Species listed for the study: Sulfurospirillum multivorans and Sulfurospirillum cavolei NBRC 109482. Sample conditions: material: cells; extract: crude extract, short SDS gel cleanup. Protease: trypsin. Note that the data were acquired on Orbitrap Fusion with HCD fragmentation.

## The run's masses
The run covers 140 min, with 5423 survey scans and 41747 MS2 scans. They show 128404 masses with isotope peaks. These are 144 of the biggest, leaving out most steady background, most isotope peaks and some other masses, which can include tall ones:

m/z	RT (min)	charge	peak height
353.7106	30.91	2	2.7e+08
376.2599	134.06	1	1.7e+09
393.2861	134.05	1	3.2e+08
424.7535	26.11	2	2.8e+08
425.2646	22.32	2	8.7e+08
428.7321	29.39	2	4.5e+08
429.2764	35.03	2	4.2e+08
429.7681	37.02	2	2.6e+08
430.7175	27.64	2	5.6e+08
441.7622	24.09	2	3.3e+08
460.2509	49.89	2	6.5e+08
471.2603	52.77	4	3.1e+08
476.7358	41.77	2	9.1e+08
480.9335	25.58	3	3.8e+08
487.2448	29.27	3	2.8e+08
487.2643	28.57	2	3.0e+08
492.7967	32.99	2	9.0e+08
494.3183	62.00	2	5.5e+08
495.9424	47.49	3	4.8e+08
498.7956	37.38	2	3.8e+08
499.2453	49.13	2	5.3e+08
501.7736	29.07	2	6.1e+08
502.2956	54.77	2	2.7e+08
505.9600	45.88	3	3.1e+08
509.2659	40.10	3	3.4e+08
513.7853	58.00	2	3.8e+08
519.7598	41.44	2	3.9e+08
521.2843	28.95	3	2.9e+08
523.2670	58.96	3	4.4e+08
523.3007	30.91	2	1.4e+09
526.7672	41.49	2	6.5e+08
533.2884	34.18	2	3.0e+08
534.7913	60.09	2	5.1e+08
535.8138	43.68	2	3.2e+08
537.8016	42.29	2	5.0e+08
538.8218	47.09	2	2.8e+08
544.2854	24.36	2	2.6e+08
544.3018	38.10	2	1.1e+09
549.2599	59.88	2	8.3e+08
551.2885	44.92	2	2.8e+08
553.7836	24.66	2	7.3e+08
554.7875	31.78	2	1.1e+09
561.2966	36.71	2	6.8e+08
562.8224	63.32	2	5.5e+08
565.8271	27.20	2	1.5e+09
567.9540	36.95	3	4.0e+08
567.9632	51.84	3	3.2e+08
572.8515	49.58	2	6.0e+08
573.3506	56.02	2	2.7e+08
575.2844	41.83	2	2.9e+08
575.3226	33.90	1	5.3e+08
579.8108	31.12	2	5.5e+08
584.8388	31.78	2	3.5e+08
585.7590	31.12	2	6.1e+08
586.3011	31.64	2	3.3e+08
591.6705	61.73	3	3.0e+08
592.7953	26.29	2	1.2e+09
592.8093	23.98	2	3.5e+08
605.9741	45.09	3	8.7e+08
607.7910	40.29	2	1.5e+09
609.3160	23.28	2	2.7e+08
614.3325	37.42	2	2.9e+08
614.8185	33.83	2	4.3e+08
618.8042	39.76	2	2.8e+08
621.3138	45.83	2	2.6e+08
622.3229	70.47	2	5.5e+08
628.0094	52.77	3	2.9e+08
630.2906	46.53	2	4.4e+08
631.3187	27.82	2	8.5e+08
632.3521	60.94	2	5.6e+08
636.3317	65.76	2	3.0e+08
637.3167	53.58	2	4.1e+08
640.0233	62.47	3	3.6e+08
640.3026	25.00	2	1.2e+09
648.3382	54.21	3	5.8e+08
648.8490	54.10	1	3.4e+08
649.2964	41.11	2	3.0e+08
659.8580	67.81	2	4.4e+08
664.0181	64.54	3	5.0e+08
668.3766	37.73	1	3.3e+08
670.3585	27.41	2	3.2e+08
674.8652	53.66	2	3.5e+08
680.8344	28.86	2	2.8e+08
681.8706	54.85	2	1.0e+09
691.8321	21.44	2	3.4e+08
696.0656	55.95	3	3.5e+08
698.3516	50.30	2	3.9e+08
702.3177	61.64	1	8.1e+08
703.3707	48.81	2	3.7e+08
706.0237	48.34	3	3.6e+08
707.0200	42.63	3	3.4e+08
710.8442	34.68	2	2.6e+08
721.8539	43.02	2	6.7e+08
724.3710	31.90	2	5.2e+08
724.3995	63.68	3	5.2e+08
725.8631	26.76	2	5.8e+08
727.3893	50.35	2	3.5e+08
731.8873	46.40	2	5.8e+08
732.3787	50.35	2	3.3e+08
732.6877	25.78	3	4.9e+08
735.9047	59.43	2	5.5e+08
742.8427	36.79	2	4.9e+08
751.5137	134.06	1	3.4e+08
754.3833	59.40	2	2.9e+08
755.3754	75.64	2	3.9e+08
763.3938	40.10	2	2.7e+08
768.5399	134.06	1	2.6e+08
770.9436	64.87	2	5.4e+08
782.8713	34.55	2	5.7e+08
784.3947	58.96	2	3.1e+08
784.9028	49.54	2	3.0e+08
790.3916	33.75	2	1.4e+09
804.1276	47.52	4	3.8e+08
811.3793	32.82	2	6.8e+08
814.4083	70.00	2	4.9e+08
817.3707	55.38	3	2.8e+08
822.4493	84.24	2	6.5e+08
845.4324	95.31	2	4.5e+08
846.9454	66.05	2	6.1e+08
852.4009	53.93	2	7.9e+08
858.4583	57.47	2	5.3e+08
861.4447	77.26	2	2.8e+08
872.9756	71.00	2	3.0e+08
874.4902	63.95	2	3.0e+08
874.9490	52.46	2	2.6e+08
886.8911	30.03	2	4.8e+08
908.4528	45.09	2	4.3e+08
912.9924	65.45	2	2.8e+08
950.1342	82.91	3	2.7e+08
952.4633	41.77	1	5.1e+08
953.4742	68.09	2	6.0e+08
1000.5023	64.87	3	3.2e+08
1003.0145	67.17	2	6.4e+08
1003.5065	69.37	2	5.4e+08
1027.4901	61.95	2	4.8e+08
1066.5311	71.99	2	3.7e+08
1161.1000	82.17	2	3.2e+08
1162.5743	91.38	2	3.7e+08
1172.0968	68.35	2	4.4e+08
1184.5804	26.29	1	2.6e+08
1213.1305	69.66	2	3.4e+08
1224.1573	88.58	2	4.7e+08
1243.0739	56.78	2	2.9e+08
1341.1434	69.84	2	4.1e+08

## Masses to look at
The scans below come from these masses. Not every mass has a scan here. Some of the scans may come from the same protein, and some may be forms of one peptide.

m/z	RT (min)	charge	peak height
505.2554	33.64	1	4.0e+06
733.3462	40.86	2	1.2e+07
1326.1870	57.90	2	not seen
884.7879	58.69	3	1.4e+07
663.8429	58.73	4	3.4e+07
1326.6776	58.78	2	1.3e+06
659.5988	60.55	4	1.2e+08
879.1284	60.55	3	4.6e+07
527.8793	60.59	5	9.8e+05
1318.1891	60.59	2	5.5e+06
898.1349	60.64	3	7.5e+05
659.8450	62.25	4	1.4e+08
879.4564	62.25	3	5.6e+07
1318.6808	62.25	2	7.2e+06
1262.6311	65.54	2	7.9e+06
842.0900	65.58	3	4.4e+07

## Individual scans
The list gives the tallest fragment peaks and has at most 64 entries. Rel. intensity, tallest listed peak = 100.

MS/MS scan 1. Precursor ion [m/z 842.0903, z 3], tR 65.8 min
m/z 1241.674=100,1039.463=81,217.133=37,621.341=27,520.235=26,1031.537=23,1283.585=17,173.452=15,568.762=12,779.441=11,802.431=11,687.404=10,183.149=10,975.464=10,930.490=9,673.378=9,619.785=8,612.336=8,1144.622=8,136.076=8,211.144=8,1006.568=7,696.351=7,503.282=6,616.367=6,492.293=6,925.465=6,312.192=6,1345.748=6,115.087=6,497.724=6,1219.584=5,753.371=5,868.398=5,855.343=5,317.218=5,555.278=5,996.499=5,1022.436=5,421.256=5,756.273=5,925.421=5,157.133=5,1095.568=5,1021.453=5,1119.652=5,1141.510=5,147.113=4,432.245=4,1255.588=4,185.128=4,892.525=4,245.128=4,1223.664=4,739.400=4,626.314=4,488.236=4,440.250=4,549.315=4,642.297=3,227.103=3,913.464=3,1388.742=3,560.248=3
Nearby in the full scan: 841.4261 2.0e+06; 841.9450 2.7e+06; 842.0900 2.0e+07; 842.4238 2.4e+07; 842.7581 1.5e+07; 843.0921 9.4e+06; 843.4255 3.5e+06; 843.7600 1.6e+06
Suggested sequence: AIVHAGM(ox)GN(deam)GNPFPLTQDALADAVK (firm)
From: L-asparagine amidohydrolase (ansA, A0AA86AQI4)
Peak identities: 147.113 -> y1, 157.133 -> a2, 183.149 -> internal-PL-CO, 185.128 -> b2, 211.144 -> internal-PL, 217.133 -> internal-PF-CO, 245.128 -> internal-PF, 312.192 -> internal-PLT, 317.218 -> y3, 421.256 -> b4, 432.245 -> y4, 440.250 -> internal-PLTQ, 492.293 -> b5, 503.282 -> y5, 520.235 -> b11²⁺, 549.315 -> b6, 555.278 -> internal-PLTQD, 560.248 -> b12-NH3²⁺, 568.762 -> b12²⁺, 612.336 -> y12-H2O²⁺, 616.367 -> y6, 621.341 -> y12²⁺, 626.314 -> internal-PLTQDA, 642.297 -> b13²⁺, 687.404 -> y7, 696.351 -> b7, 753.371 -> b8, 802.431 -> y8, 868.398 -> b9, 913.464 -> y9-NH3, 925.421 -> b10, 930.490 -> y9, 975.464 -> b11-CH4SO, 1021.453 -> b11-H2O, 1022.436 -> b11-NH3, 1031.537 -> y10, 1039.463 -> b11, 1144.622 -> y11, 1219.584 -> b13-CH4SO, 1223.664 -> y12-H2O, 1241.674 -> y12, 1255.588 -> a13, 1283.585 -> b13, 1388.742 -> y13

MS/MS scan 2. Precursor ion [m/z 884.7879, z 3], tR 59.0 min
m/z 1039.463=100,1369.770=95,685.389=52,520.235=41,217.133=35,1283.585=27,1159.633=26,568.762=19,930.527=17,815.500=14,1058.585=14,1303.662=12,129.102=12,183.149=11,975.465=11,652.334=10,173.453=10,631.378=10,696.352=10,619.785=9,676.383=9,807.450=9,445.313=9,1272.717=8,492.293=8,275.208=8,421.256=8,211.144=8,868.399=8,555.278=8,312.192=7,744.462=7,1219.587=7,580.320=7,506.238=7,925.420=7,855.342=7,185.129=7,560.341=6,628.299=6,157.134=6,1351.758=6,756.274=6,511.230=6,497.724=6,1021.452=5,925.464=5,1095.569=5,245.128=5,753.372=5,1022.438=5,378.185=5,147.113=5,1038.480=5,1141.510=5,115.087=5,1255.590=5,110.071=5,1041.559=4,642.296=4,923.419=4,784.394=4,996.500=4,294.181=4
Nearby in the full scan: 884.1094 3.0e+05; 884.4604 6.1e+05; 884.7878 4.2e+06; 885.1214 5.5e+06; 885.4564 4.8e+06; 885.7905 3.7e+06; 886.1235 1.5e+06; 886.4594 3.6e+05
Relative to scan 1, this peptide measures about 128.09 Da heavier. Recurring here: that scan's b9, b10, b11, b11²⁺, b12²⁺, b13, b13²⁺ and y1. Shifted by that mass: that scan's y3 to 445.313 (y4 here), y4 to 560.341 (y5 here), y5 to 631.378 (y6 here), y6 to 744.462 (y7 here), y7 to 815.500 (y8 here).
Suggested sequence: AIVHAGM(ox)GN(deam)GNPFPLTQDALADAVKK (firm)
From: L-asparagine amidohydrolase (ansA, A0AA86AQI4)
Peak identities: 110.071 -> Imm-H, 129.102 -> y1-H2O, 147.113 -> y1, 157.134 -> a2, 183.149 -> internal-PL-CO, 185.129 -> b2, 211.144 -> internal-PL, 217.133 -> internal-PF-CO, 245.128 -> internal-PF, 275.208 -> y2, 294.181 -> internal-PLT-H2O, 312.192 -> internal-PLT, 421.256 -> b4, 445.313 -> y4, 492.293 -> b5, 511.230 -> b11-H2O²⁺, 520.235 -> b11²⁺, 555.278 -> internal-PLTQD, 560.341 -> y5, 568.762 -> b12²⁺, 580.320 -> y11²⁺, 631.378 -> y6, 642.296 -> b13²⁺, 676.383 -> y13-H2O²⁺, 685.389 -> y13²⁺, 696.352 -> b7, 744.462 -> y7, 753.372 -> b8, 807.450 -> y15²⁺, 815.500 -> y8, 868.399 -> b9, 925.420 -> b10, 930.527 -> y9, 975.465 -> b11-CH4SO, 1021.452 -> b11-H2O, 1022.438 -> b11-NH3, 1039.463 -> b11, 1041.559 -> y10-NH3, 1058.585 -> y10, 1159.633 -> y11, 1219.587 -> b13-CH4SO, 1255.590 -> a13, 1272.717 -> y12, 1283.585 -> b13, 1351.758 -> y13-H2O, 1369.770 -> y13

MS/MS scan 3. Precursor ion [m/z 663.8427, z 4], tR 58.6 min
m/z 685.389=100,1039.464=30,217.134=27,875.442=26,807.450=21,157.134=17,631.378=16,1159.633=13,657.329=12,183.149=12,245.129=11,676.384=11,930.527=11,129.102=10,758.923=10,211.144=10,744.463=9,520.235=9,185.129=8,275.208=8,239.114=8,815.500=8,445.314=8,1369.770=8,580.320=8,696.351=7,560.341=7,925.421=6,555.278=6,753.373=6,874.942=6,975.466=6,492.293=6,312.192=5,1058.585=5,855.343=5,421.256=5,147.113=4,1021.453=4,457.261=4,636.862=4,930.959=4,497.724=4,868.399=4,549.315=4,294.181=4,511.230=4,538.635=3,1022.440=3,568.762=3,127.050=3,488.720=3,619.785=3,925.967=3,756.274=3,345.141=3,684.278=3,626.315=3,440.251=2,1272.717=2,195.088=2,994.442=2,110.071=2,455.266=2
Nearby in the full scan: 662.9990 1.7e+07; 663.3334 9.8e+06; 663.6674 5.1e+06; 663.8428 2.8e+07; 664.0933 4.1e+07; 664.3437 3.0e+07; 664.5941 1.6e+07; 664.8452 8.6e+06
The same neutral mass as scan 2, in a different charge state and at about the same time. Shared peaks include that scan's y9, y10, y11, y11²⁺, y12, y13, y13²⁺ and y15²⁺.
Suggested sequence: AIVHAGM(ox)GN(deam)GNPFPLTQDALADAVKK (firm)
From: L-asparagine amidohydrolase (ansA, A0AA86AQI4)
Peak identities: 110.071 -> Imm-H, 129.102 -> y1-H2O, 147.113 -> y1, 157.134 -> a2, 183.149 -> internal-PL-CO, 185.129 -> b2, 211.144 -> internal-PL, 217.134 -> internal-PF-CO, 245.129 -> internal-PF, 275.208 -> y2, 294.181 -> internal-PLT-H2O, 312.192 -> internal-PLT, 345.141 -> internal-TQD, 421.256 -> b4, 440.251 -> internal-PLTQ, 445.314 -> y4, 455.266 -> internal-PFPL, 457.261 -> y13³⁺, 492.293 -> b5, 511.230 -> b11-H2O²⁺, 520.235 -> b11²⁺, 538.635 -> y15³⁺, 549.315 -> b6, 555.278 -> internal-PLTQD, 560.341 -> y5, 568.762 -> b12²⁺, 580.320 -> y11²⁺, 626.315 -> internal-PLTQDA, 631.378 -> y6, 636.862 -> y12²⁺, 676.384 -> y13-H2O²⁺, 685.389 -> y13²⁺, 696.351 -> b7, 744.463 -> y7, 753.373 -> b8, 758.923 -> y14²⁺, 807.450 -> y15²⁺, 815.500 -> y8, 868.399 -> b9, 925.421 -> b10, 930.527 -> y9, 975.466 -> b11-CH4SO, 1021.453 -> b11-H2O, 1022.440 -> b11-NH3, 1039.464 -> b11, 1058.585 -> y10, 1159.633 -> y11, 1272.717 -> y12, 1369.770 -> y13

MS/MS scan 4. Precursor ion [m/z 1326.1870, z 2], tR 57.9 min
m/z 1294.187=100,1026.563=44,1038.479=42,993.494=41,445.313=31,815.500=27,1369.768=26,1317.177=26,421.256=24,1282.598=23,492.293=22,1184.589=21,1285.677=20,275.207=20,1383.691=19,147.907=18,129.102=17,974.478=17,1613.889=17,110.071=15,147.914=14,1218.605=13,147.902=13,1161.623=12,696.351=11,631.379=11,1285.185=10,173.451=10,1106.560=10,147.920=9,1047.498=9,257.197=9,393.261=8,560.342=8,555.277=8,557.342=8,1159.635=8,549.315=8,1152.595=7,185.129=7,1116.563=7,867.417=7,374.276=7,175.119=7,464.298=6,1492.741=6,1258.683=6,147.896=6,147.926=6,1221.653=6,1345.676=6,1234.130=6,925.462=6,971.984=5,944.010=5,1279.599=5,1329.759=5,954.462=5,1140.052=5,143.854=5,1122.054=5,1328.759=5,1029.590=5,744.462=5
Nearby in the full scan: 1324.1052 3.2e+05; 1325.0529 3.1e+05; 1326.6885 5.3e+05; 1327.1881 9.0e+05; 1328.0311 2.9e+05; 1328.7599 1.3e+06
Relative to scan 3, this peptide measures about 0.98 Da lighter. Shared peaks include that scan's y2, y4, y5, y6, y7, y8, y11 and y13. Moved by the same mass: that scan's b9 to 867.417, b11 to 1038.479.
Suggested sequence: AIVHAGM(ox)GNGNPFPLTQDALADAVKK (firm)
From: L-asparagine amidohydrolase (ansA, A0AA86AQI4)
Peak identities: 110.071 -> Imm-H, 129.102 -> y1-H2O, 185.129 -> b2, 257.197 -> y2-H2O, 275.207 -> y2, 374.276 -> y3, 393.261 -> a4, 421.256 -> b4, 445.313 -> y4, 464.298 -> a5, 492.293 -> b5, 549.315 -> b6, 555.277 -> internal-PLTQD, 560.342 -> y5, 631.379 -> y6, 696.351 -> b7, 744.462 -> y7, 815.500 -> y8, 867.417 -> b9, 954.462 -> b19²⁺, 974.478 -> b11-CH4SO, 1038.479 -> b11, 1152.595 -> y23-CH4SO²⁺, 1159.635 -> y11, 1184.589 -> y23²⁺, 1218.605 -> b13-CH4SO, 1234.130 -> y24²⁺, 1282.598 -> b13, 1294.187 -> precursor-CH4SO²⁺, 1317.177 -> precursor-H2O²⁺, 1369.768 -> y13, 1492.741 -> b15, 1613.889 -> y15

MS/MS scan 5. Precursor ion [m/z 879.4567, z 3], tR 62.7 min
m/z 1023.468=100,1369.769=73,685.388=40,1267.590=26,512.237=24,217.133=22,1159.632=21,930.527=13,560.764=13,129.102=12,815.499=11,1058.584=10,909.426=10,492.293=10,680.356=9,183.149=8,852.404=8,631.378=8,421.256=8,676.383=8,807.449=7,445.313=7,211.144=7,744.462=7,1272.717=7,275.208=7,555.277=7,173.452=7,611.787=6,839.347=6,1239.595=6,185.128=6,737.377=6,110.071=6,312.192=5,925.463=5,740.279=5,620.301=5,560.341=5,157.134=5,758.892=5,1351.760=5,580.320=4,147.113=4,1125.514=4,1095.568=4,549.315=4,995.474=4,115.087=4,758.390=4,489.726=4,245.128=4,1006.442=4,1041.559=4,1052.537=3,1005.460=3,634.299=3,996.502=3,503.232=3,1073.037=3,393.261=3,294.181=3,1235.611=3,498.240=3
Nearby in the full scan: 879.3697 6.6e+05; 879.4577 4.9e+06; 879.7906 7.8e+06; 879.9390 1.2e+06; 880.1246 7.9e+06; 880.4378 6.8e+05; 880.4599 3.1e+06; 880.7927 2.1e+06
Compared with scan 3, this peptide measures about 15.99 Da lighter. The peaks in common include scan 3's y9, y10, y11, y11²⁺, y12, y13, y13²⁺ and y15²⁺. Moved by the same mass: scan 3's b7 to 680.356, b8 to 737.377, b9 to 852.404, b10 to 909.426, b11 to 1023.468.
Suggested sequence: AIVHAGMGN(deam)GNPFPLTQDALADAVKK (firm)
From: L-asparagine amidohydrolase (ansA, A0AA86AQI4)
Peak identities: 110.071 -> Imm-H, 129.102 -> y1-H2O, 147.113 -> y1, 157.134 -> a2, 183.149 -> internal-PL-CO, 185.128 -> b2, 211.144 -> internal-PL, 217.133 -> internal-PF-CO, 245.128 -> internal-PF, 275.208 -> y2, 294.181 -> internal-PLT-H2O, 312.192 -> internal-PLT, 393.261 -> a4, 421.256 -> b4, 445.313 -> y4, 492.293 -> b5, 503.232 -> b11-H2O²⁺, 512.237 -> b11²⁺, 549.315 -> b6, 555.277 -> internal-PLTQD, 560.341 -> y5, 560.764 -> b12²⁺, 580.320 -> y11²⁺, 631.378 -> y6, 634.299 -> b13²⁺, 676.383 -> y13-H2O²⁺, 680.356 -> b7, 685.388 -> y13²⁺, 737.377 -> b8, 744.462 -> y7, 807.449 -> y15²⁺, 815.499 -> y8, 852.404 -> b9, 909.426 -> b10, 930.527 -> y9, 995.474 -> a11, 1005.460 -> b11-H2O, 1006.442 -> b11-NH3, 1023.468 -> b11, 1041.559 -> y10-NH3, 1058.584 -> y10, 1073.037 -> y21²⁺, 1159.632 -> y11, 1239.595 -> a13, 1267.590 -> b13, 1272.717 -> y12, 1351.760 -> y13-H2O, 1369.769 -> y13

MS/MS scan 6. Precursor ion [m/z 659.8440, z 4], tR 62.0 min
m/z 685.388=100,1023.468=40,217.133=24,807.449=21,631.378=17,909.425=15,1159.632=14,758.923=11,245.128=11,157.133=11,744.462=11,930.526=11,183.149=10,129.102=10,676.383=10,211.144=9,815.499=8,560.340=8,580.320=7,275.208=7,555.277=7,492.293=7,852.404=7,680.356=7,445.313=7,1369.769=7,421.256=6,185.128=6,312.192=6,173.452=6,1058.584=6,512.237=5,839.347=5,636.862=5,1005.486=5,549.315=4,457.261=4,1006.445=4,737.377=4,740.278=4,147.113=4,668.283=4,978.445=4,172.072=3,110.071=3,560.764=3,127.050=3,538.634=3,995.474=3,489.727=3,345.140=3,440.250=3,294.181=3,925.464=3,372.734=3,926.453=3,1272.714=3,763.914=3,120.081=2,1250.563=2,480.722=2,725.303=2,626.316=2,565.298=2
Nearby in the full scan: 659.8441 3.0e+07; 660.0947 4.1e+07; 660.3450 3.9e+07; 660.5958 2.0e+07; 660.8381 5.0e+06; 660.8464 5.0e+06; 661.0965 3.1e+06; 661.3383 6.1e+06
The same neutral mass as scan 5, in a different charge state. Shared peaks include that scan's y9, y10, y11, y11²⁺, y12, y13, y13²⁺ and y15²⁺.
Suggested sequence: AIVHAGMGN(deam)GNPFPLTQDALADAVKK (firm)
From: L-asparagine amidohydrolase (ansA, A0AA86AQI4)
Peak identities: 110.071 -> Imm-H, 120.081 -> Imm-F, 129.102 -> y1-H2O, 147.113 -> y1, 157.133 -> a2, 172.072 -> internal-GN, 183.149 -> internal-PL-CO, 185.128 -> b2, 211.144 -> internal-PL, 217.133 -> internal-PF-CO, 245.128 -> internal-PF, 275.208 -> y2, 294.181 -> internal-PLT-H2O, 312.192 -> internal-PLT, 345.140 -> internal-TQD, 372.734 -> y7²⁺, 421.256 -> b4, 440.250 -> internal-PLTQ, 445.313 -> y4, 457.261 -> y13³⁺, 492.293 -> b5, 512.237 -> b11²⁺, 538.634 -> y15³⁺, 549.315 -> b6, 555.277 -> internal-PLTQD, 560.340 -> y5, 560.764 -> b12²⁺, 580.320 -> y11²⁺, 626.316 -> internal-PLTQDA, 631.378 -> y6, 636.862 -> y12²⁺, 676.383 -> y13-H2O²⁺, 680.356 -> b7, 685.388 -> y13²⁺, 737.377 -> b8, 744.462 -> y7, 758.923 -> y14²⁺, 807.449 -> y15²⁺, 815.499 -> y8, 852.404 -> b9, 909.425 -> b10, 930.526 -> y9, 995.474 -> a11, 1006.445 -> b11-NH3, 1023.468 -> b11, 1058.584 -> y10, 1159.632 -> y11, 1250.563 -> b13-NH3, 1272.714 -> y12, 1369.769 -> y13

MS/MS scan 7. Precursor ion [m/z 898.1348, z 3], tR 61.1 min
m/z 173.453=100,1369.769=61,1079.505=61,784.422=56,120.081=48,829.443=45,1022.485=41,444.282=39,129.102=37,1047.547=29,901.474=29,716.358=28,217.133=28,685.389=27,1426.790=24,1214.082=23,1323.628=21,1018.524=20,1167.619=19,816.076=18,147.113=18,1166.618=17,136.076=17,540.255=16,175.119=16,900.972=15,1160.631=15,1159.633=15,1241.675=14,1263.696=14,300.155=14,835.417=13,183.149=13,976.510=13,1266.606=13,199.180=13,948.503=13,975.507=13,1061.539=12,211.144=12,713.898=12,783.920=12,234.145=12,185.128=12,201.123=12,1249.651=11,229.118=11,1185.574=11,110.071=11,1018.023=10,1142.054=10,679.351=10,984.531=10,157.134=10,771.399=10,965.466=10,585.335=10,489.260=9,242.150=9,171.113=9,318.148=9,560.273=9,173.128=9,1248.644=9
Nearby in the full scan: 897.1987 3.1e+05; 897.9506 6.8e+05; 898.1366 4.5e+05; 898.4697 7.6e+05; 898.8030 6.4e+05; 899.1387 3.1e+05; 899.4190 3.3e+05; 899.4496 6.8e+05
Suggested sequence: AIVH(cam)AGMGNGNPFPLTQDALADAVKK (speculative); else AIVHAGM(cam)GNGNPFPLTQDALADAVKK (speculative)
From: L-asparagine amidohydrolase (ansA, A0AA86AQI4), if the peptide is right
Peak identities under the best match: 110.071 -> Imm-H, 120.081 -> Imm-F, 129.102 -> y1-H2O, 147.113 -> y1, 157.134 -> a2, 185.128 -> b2, 300.155 -> internal-DAL, 540.255 -> b11²⁺, 685.389 -> y13²⁺, 965.466 -> b10, 1079.505 -> b11, 1159.633 -> y11, 1160.631 -> y11 iso1, 1323.628 -> b13, 1369.769 -> y13

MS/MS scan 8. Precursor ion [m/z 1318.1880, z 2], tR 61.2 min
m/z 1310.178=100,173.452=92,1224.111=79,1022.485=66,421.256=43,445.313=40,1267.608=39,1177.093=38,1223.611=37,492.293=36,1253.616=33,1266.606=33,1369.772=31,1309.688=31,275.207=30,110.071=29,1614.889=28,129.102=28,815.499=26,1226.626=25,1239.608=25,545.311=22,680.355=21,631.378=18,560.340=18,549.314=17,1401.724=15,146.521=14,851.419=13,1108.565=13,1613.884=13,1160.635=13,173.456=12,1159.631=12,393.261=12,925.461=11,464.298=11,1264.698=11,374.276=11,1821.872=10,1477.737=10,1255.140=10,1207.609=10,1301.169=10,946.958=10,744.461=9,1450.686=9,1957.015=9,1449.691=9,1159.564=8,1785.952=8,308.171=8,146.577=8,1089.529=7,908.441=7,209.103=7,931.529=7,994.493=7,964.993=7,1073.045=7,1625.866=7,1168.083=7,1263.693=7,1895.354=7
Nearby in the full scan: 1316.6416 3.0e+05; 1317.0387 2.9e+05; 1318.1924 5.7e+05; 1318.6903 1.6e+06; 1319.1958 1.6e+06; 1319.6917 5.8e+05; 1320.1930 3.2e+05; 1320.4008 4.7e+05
Against scan 6, this peptide measures about 0.99 Da lighter. The peaks in common include that scan's y2, y4, y5, y6, y7, y8, y11 and y13. Moved by the same mass: scan 6's b9 to 851.419, b10 to 908.441, b11 to 1022.485.
Suggested sequence: AIVHAGMGNGNPFPLTQDALADAVKK (firm)
From: L-asparagine amidohydrolase (ansA, A0AA86AQI4)
Peak identities: 110.071 -> Imm-H, 129.102 -> y1-H2O, 275.207 -> y2, 308.171 -> internal-VHA, 374.276 -> y3, 393.261 -> a4, 421.256 -> b4, 445.313 -> y4, 464.298 -> a5, 492.293 -> b5, 549.314 -> b6, 560.340 -> y5, 631.378 -> y6, 680.355 -> b7, 744.461 -> y7, 815.499 -> y8, 851.419 -> b9, 908.441 -> b10, 994.493 -> b20-NH3²⁺, 1022.485 -> b11, 1159.631 -> y11, 1160.635 -> y11 iso1, 1168.083 -> y23-NH3²⁺, 1266.606 -> b13, 1267.608 -> b13 iso1, 1369.772 -> y13, 1613.884 -> y15

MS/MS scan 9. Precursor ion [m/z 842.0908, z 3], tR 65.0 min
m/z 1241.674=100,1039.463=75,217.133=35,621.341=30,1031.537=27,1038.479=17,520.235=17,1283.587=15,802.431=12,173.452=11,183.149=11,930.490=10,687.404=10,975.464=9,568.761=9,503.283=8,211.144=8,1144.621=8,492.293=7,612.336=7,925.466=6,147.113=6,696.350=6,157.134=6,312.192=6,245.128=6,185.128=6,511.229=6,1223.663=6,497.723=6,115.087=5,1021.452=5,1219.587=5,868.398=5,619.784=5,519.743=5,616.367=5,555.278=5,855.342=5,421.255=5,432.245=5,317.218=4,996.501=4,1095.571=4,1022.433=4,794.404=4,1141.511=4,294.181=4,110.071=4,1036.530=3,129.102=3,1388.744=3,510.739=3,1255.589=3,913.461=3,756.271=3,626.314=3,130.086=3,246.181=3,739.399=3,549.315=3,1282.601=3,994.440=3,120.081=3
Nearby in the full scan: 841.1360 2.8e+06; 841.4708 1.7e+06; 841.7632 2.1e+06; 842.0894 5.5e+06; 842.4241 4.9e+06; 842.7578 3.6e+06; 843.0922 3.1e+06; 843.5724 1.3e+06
The same precursor as scan 1. Shared peaks include that scan's y7, y8, y9, y10, y11, y12, y12²⁺ and y13.
Suggested sequence: AIVHAGM(ox)GN(deam)GNPFPLTQDALADAVK (good)
From: L-asparagine amidohydrolase (ansA, A0AA86AQI4)
Peak identities: 110.071 -> Imm-H, 120.081 -> Imm-F, 129.102 -> y1-H2O, 130.086 -> y1-NH3, 147.113 -> y1, 157.134 -> a2, 183.149 -> internal-PL-CO, 185.128 -> b2, 211.144 -> internal-PL, 217.133 -> internal-PF-CO, 245.128 -> internal-PF, 246.181 -> y2, 294.181 -> internal-PLT-H2O, 312.192 -> internal-PLT, 317.218 -> y3, 421.255 -> b4, 432.245 -> y4, 492.293 -> b5, 503.283 -> y5, 511.229 -> b11-H2O²⁺, 520.235 -> b11²⁺, 549.315 -> b6, 555.278 -> internal-PLTQD, 568.761 -> b12²⁺, 612.336 -> y12-H2O²⁺, 616.367 -> y6, 621.341 -> y12²⁺, 626.314 -> internal-PLTQDA, 687.404 -> y7, 696.350 -> b7, 802.431 -> y8, 868.398 -> b9, 913.461 -> y9-NH3, 930.490 -> y9, 975.464 -> b11-CH4SO, 1021.452 -> b11-H2O, 1022.433 -> b11-NH3, 1031.537 -> y10, 1039.463 -> b11, 1144.621 -> y11, 1219.587 -> b13-CH4SO, 1223.663 -> y12-H2O, 1241.674 -> y12, 1255.589 -> a13, 1283.587 -> b13, 1388.744 -> y13

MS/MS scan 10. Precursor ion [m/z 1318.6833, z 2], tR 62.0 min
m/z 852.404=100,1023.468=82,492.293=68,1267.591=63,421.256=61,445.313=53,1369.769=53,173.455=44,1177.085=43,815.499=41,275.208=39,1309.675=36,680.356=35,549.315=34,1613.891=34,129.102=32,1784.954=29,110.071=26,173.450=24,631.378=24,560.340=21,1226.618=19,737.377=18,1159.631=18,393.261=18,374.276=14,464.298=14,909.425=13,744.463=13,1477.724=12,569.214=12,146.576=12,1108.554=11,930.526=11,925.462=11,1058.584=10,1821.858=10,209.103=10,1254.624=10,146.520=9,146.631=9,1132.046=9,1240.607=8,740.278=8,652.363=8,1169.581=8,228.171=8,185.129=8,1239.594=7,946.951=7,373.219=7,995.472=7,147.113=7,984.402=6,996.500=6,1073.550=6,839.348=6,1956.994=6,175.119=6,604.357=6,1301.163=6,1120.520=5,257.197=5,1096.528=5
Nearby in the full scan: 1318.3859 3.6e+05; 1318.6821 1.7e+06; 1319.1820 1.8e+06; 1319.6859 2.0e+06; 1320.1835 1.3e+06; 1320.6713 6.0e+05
Same neutral mass as scan 5, in a different charge state. Shared peaks include scan 5's y5, y6, y7, y8, y9, y10, y11 and y13.
Suggested sequence: AIVHAGMGN(deam)GNPFPLTQDALADAVKK (firm)
From: L-asparagine amidohydrolase (ansA, A0AA86AQI4)
Peak identities: 110.071 -> Imm-H, 129.102 -> y1-H2O, 147.113 -> y1, 185.129 -> b2, 209.103 -> internal-HA, 228.171 -> internal-VK, 257.197 -> y2-H2O, 275.208 -> y2, 374.276 -> y3, 393.261 -> a4, 421.256 -> b4, 445.313 -> y4, 464.298 -> a5, 492.293 -> b5, 549.315 -> b6, 560.340 -> y5, 631.378 -> y6, 652.363 -> a7, 680.356 -> b7, 737.377 -> b8, 744.463 -> y7, 815.499 -> y8, 852.404 -> b9, 909.425 -> b10, 930.526 -> y9, 946.951 -> b19²⁺, 995.472 -> a11, 1023.468 -> b11, 1058.584 -> y10, 1096.528 -> b22²⁺, 1108.554 -> y22²⁺, 1120.520 -> b12, 1132.046 -> b23²⁺, 1159.631 -> y11, 1177.085 -> y23²⁺, 1226.618 -> y24²⁺, 1239.594 -> a13, 1240.607 -> a13 iso1, 1267.591 -> b13, 1309.675 -> precursor-H2O²⁺, 1369.769 -> y13, 1477.724 -> b15, 1613.891 -> y15, 1784.954 -> y17, 1821.858 -> b18, 1956.994 -> y19

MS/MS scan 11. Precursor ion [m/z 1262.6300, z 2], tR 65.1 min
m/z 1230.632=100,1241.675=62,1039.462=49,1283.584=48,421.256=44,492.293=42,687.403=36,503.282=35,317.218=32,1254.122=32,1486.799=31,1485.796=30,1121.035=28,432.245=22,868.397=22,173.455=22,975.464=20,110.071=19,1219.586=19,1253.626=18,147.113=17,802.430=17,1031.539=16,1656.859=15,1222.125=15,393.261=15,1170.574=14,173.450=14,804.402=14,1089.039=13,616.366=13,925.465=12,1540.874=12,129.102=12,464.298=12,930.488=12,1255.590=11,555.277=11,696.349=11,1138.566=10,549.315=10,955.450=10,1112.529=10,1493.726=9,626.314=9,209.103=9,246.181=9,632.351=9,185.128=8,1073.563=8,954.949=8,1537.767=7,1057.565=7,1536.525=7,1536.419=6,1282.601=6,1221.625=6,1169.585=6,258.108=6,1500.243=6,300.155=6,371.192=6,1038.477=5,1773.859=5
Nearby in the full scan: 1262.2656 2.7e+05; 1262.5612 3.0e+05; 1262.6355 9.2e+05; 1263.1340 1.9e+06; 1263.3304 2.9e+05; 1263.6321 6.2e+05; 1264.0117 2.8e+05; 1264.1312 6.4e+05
The same neutral mass as scan 1, at another charge. Shared peaks include scan 1's y4, y5, y6, y7, y8, y9, y10 and y12.
Suggested sequence: AIVHAGM(ox)GN(deam)GNPFPLTQDALADAVK (firm)
From: L-asparagine amidohydrolase (ansA, A0AA86AQI4)
Peak identities: 110.071 -> Imm-H, 129.102 -> y1-H2O, 147.113 -> y1, 185.128 -> b2, 209.103 -> internal-HA, 246.181 -> y2, 258.108 -> internal-ADA, 300.155 -> internal-DAL, 317.218 -> y3, 371.192 -> internal-DALA, 393.261 -> a4, 421.256 -> b4, 432.245 -> y4, 464.298 -> a5, 492.293 -> b5, 503.282 -> y5, 549.315 -> b6, 555.277 -> internal-PLTQD, 616.366 -> y6, 626.314 -> internal-PLTQDA, 632.351 -> b7-CH4SO, 687.403 -> y7, 696.349 -> b7, 802.430 -> y8, 804.402 -> b9-CH4SO, 868.397 -> b9, 930.488 -> y9, 954.949 -> b19²⁺, 955.450 -> b19²⁺ iso1, 975.464 -> b11-CH4SO, 1031.539 -> y10, 1039.462 -> b11, 1089.039 -> y22-CH4SO²⁺, 1112.529 -> y22-NH3²⁺, 1121.035 -> y22²⁺, 1138.566 -> y23-CH4SO²⁺, 1170.574 -> y23²⁺, 1219.586 -> b13-CH4SO, 1230.632 -> precursor-CH4SO²⁺, 1241.675 -> y12, 1253.626 -> precursor-H2O²⁺, 1254.122 -> precursor-NH3²⁺, 1255.590 -> a13, 1283.584 -> b13, 1485.796 -> y14, 1486.799 -> y14 iso1, 1493.726 -> b15, 1656.859 -> y16, 1773.859 -> b18-CH4SO

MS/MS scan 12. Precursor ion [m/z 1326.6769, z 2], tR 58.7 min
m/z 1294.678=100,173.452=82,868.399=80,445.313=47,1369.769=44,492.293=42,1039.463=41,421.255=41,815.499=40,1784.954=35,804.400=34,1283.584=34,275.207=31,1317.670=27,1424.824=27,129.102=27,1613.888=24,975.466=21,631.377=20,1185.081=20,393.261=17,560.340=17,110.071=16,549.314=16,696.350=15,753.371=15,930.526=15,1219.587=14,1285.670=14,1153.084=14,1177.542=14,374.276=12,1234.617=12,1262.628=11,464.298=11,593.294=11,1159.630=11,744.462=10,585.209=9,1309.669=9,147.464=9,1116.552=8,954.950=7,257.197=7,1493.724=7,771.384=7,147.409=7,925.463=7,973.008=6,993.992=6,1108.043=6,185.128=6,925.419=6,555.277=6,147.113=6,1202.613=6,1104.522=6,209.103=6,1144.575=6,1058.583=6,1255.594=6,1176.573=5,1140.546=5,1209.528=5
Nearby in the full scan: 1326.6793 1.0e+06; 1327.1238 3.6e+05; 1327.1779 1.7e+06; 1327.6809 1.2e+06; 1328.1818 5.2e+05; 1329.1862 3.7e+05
Same neutral mass as scan 3, at another charge and at about the same time. The peaks in common include scan 3's y5, y6, y7, y8, y9, y10, y11 and y13.
Suggested sequence: AIVHAGM(ox)GN(deam)GNPFPLTQDALADAVKK (firm)
From: L-asparagine amidohydrolase (ansA, A0AA86AQI4)
Peak identities: 110.071 -> Imm-H, 129.102 -> y1-H2O, 147.113 -> y1, 185.128 -> b2, 209.103 -> internal-HA, 257.197 -> y2-H2O, 275.207 -> y2, 374.276 -> y3, 393.261 -> a4, 421.255 -> b4, 445.313 -> y4, 464.298 -> a5, 492.293 -> b5, 549.314 -> b6, 555.277 -> internal-PLTQD, 560.340 -> y5, 631.377 -> y6, 696.350 -> b7, 744.462 -> y7, 753.371 -> b8, 804.400 -> b9-CH4SO, 815.499 -> y8, 868.399 -> b9, 925.419 -> b10, 930.526 -> y9, 954.950 -> b19²⁺, 975.466 -> b11-CH4SO, 1039.463 -> b11, 1058.583 -> y10, 1104.522 -> b22²⁺, 1108.043 -> y22-NH3²⁺, 1116.552 -> y22²⁺, 1153.084 -> y23-CH4SO²⁺, 1159.630 -> y11, 1176.573 -> y23-NH3²⁺, 1185.081 -> y23²⁺, 1202.613 -> y24-CH4SO²⁺, 1219.587 -> b13-CH4SO, 1234.617 -> y24²⁺, 1255.594 -> a13, 1283.584 -> b13, 1294.678 -> precursor-CH4SO²⁺, 1317.670 -> precursor-H2O²⁺, 1369.769 -> y13, 1493.724 -> b15, 1613.888 -> y15, 1784.954 -> y17

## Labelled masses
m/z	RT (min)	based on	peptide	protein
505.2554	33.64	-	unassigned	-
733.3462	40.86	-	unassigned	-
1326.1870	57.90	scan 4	AIVHAGM(ox)GNGNPFPLTQDALADAVKK	ansA
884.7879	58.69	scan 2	AIVHAGM(ox)GN(deam)GNPFPLTQDALADAVKK	ansA
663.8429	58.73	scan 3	AIVHAGM(ox)GN(deam)GNPFPLTQDALADAVKK	ansA
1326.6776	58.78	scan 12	AIVHAGM(ox)GN(deam)GNPFPLTQDALADAVKK	ansA
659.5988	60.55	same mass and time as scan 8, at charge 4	AIVHAGMGNGNPFPLTQDALADAVKK	ansA
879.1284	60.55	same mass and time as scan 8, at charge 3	AIVHAGMGNGNPFPLTQDALADAVKK	ansA
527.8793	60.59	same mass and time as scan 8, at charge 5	AIVHAGMGNGNPFPLTQDALADAVKK	ansA
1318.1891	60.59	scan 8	AIVHAGMGNGNPFPLTQDALADAVKK	ansA
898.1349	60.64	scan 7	AIVH(cam)AGMGNGNPFPLTQDALADAVKK (only a guess)	ansA, if the peptide is right
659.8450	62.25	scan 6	AIVHAGMGN(deam)GNPFPLTQDALADAVKK	ansA
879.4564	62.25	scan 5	AIVHAGMGN(deam)GNPFPLTQDALADAVKK	ansA
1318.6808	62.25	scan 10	AIVHAGMGN(deam)GNPFPLTQDALADAVKK	ansA
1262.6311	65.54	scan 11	AIVHAGM(ox)GN(deam)GNPFPLTQDALADAVK	ansA
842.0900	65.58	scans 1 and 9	AIVHAGM(ox)GN(deam)GNPFPLTQDALADAVK	ansA

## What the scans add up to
- Scans 1, 2, 3, 4, 5, 6, 8, 9, 10, 11 and 12: 2 peptides of L-asparagine amidohydrolase (ansA, A0AA86AQI4). These scans cover residues 260-285 of its 348 residues. Scan 7 may belong here too.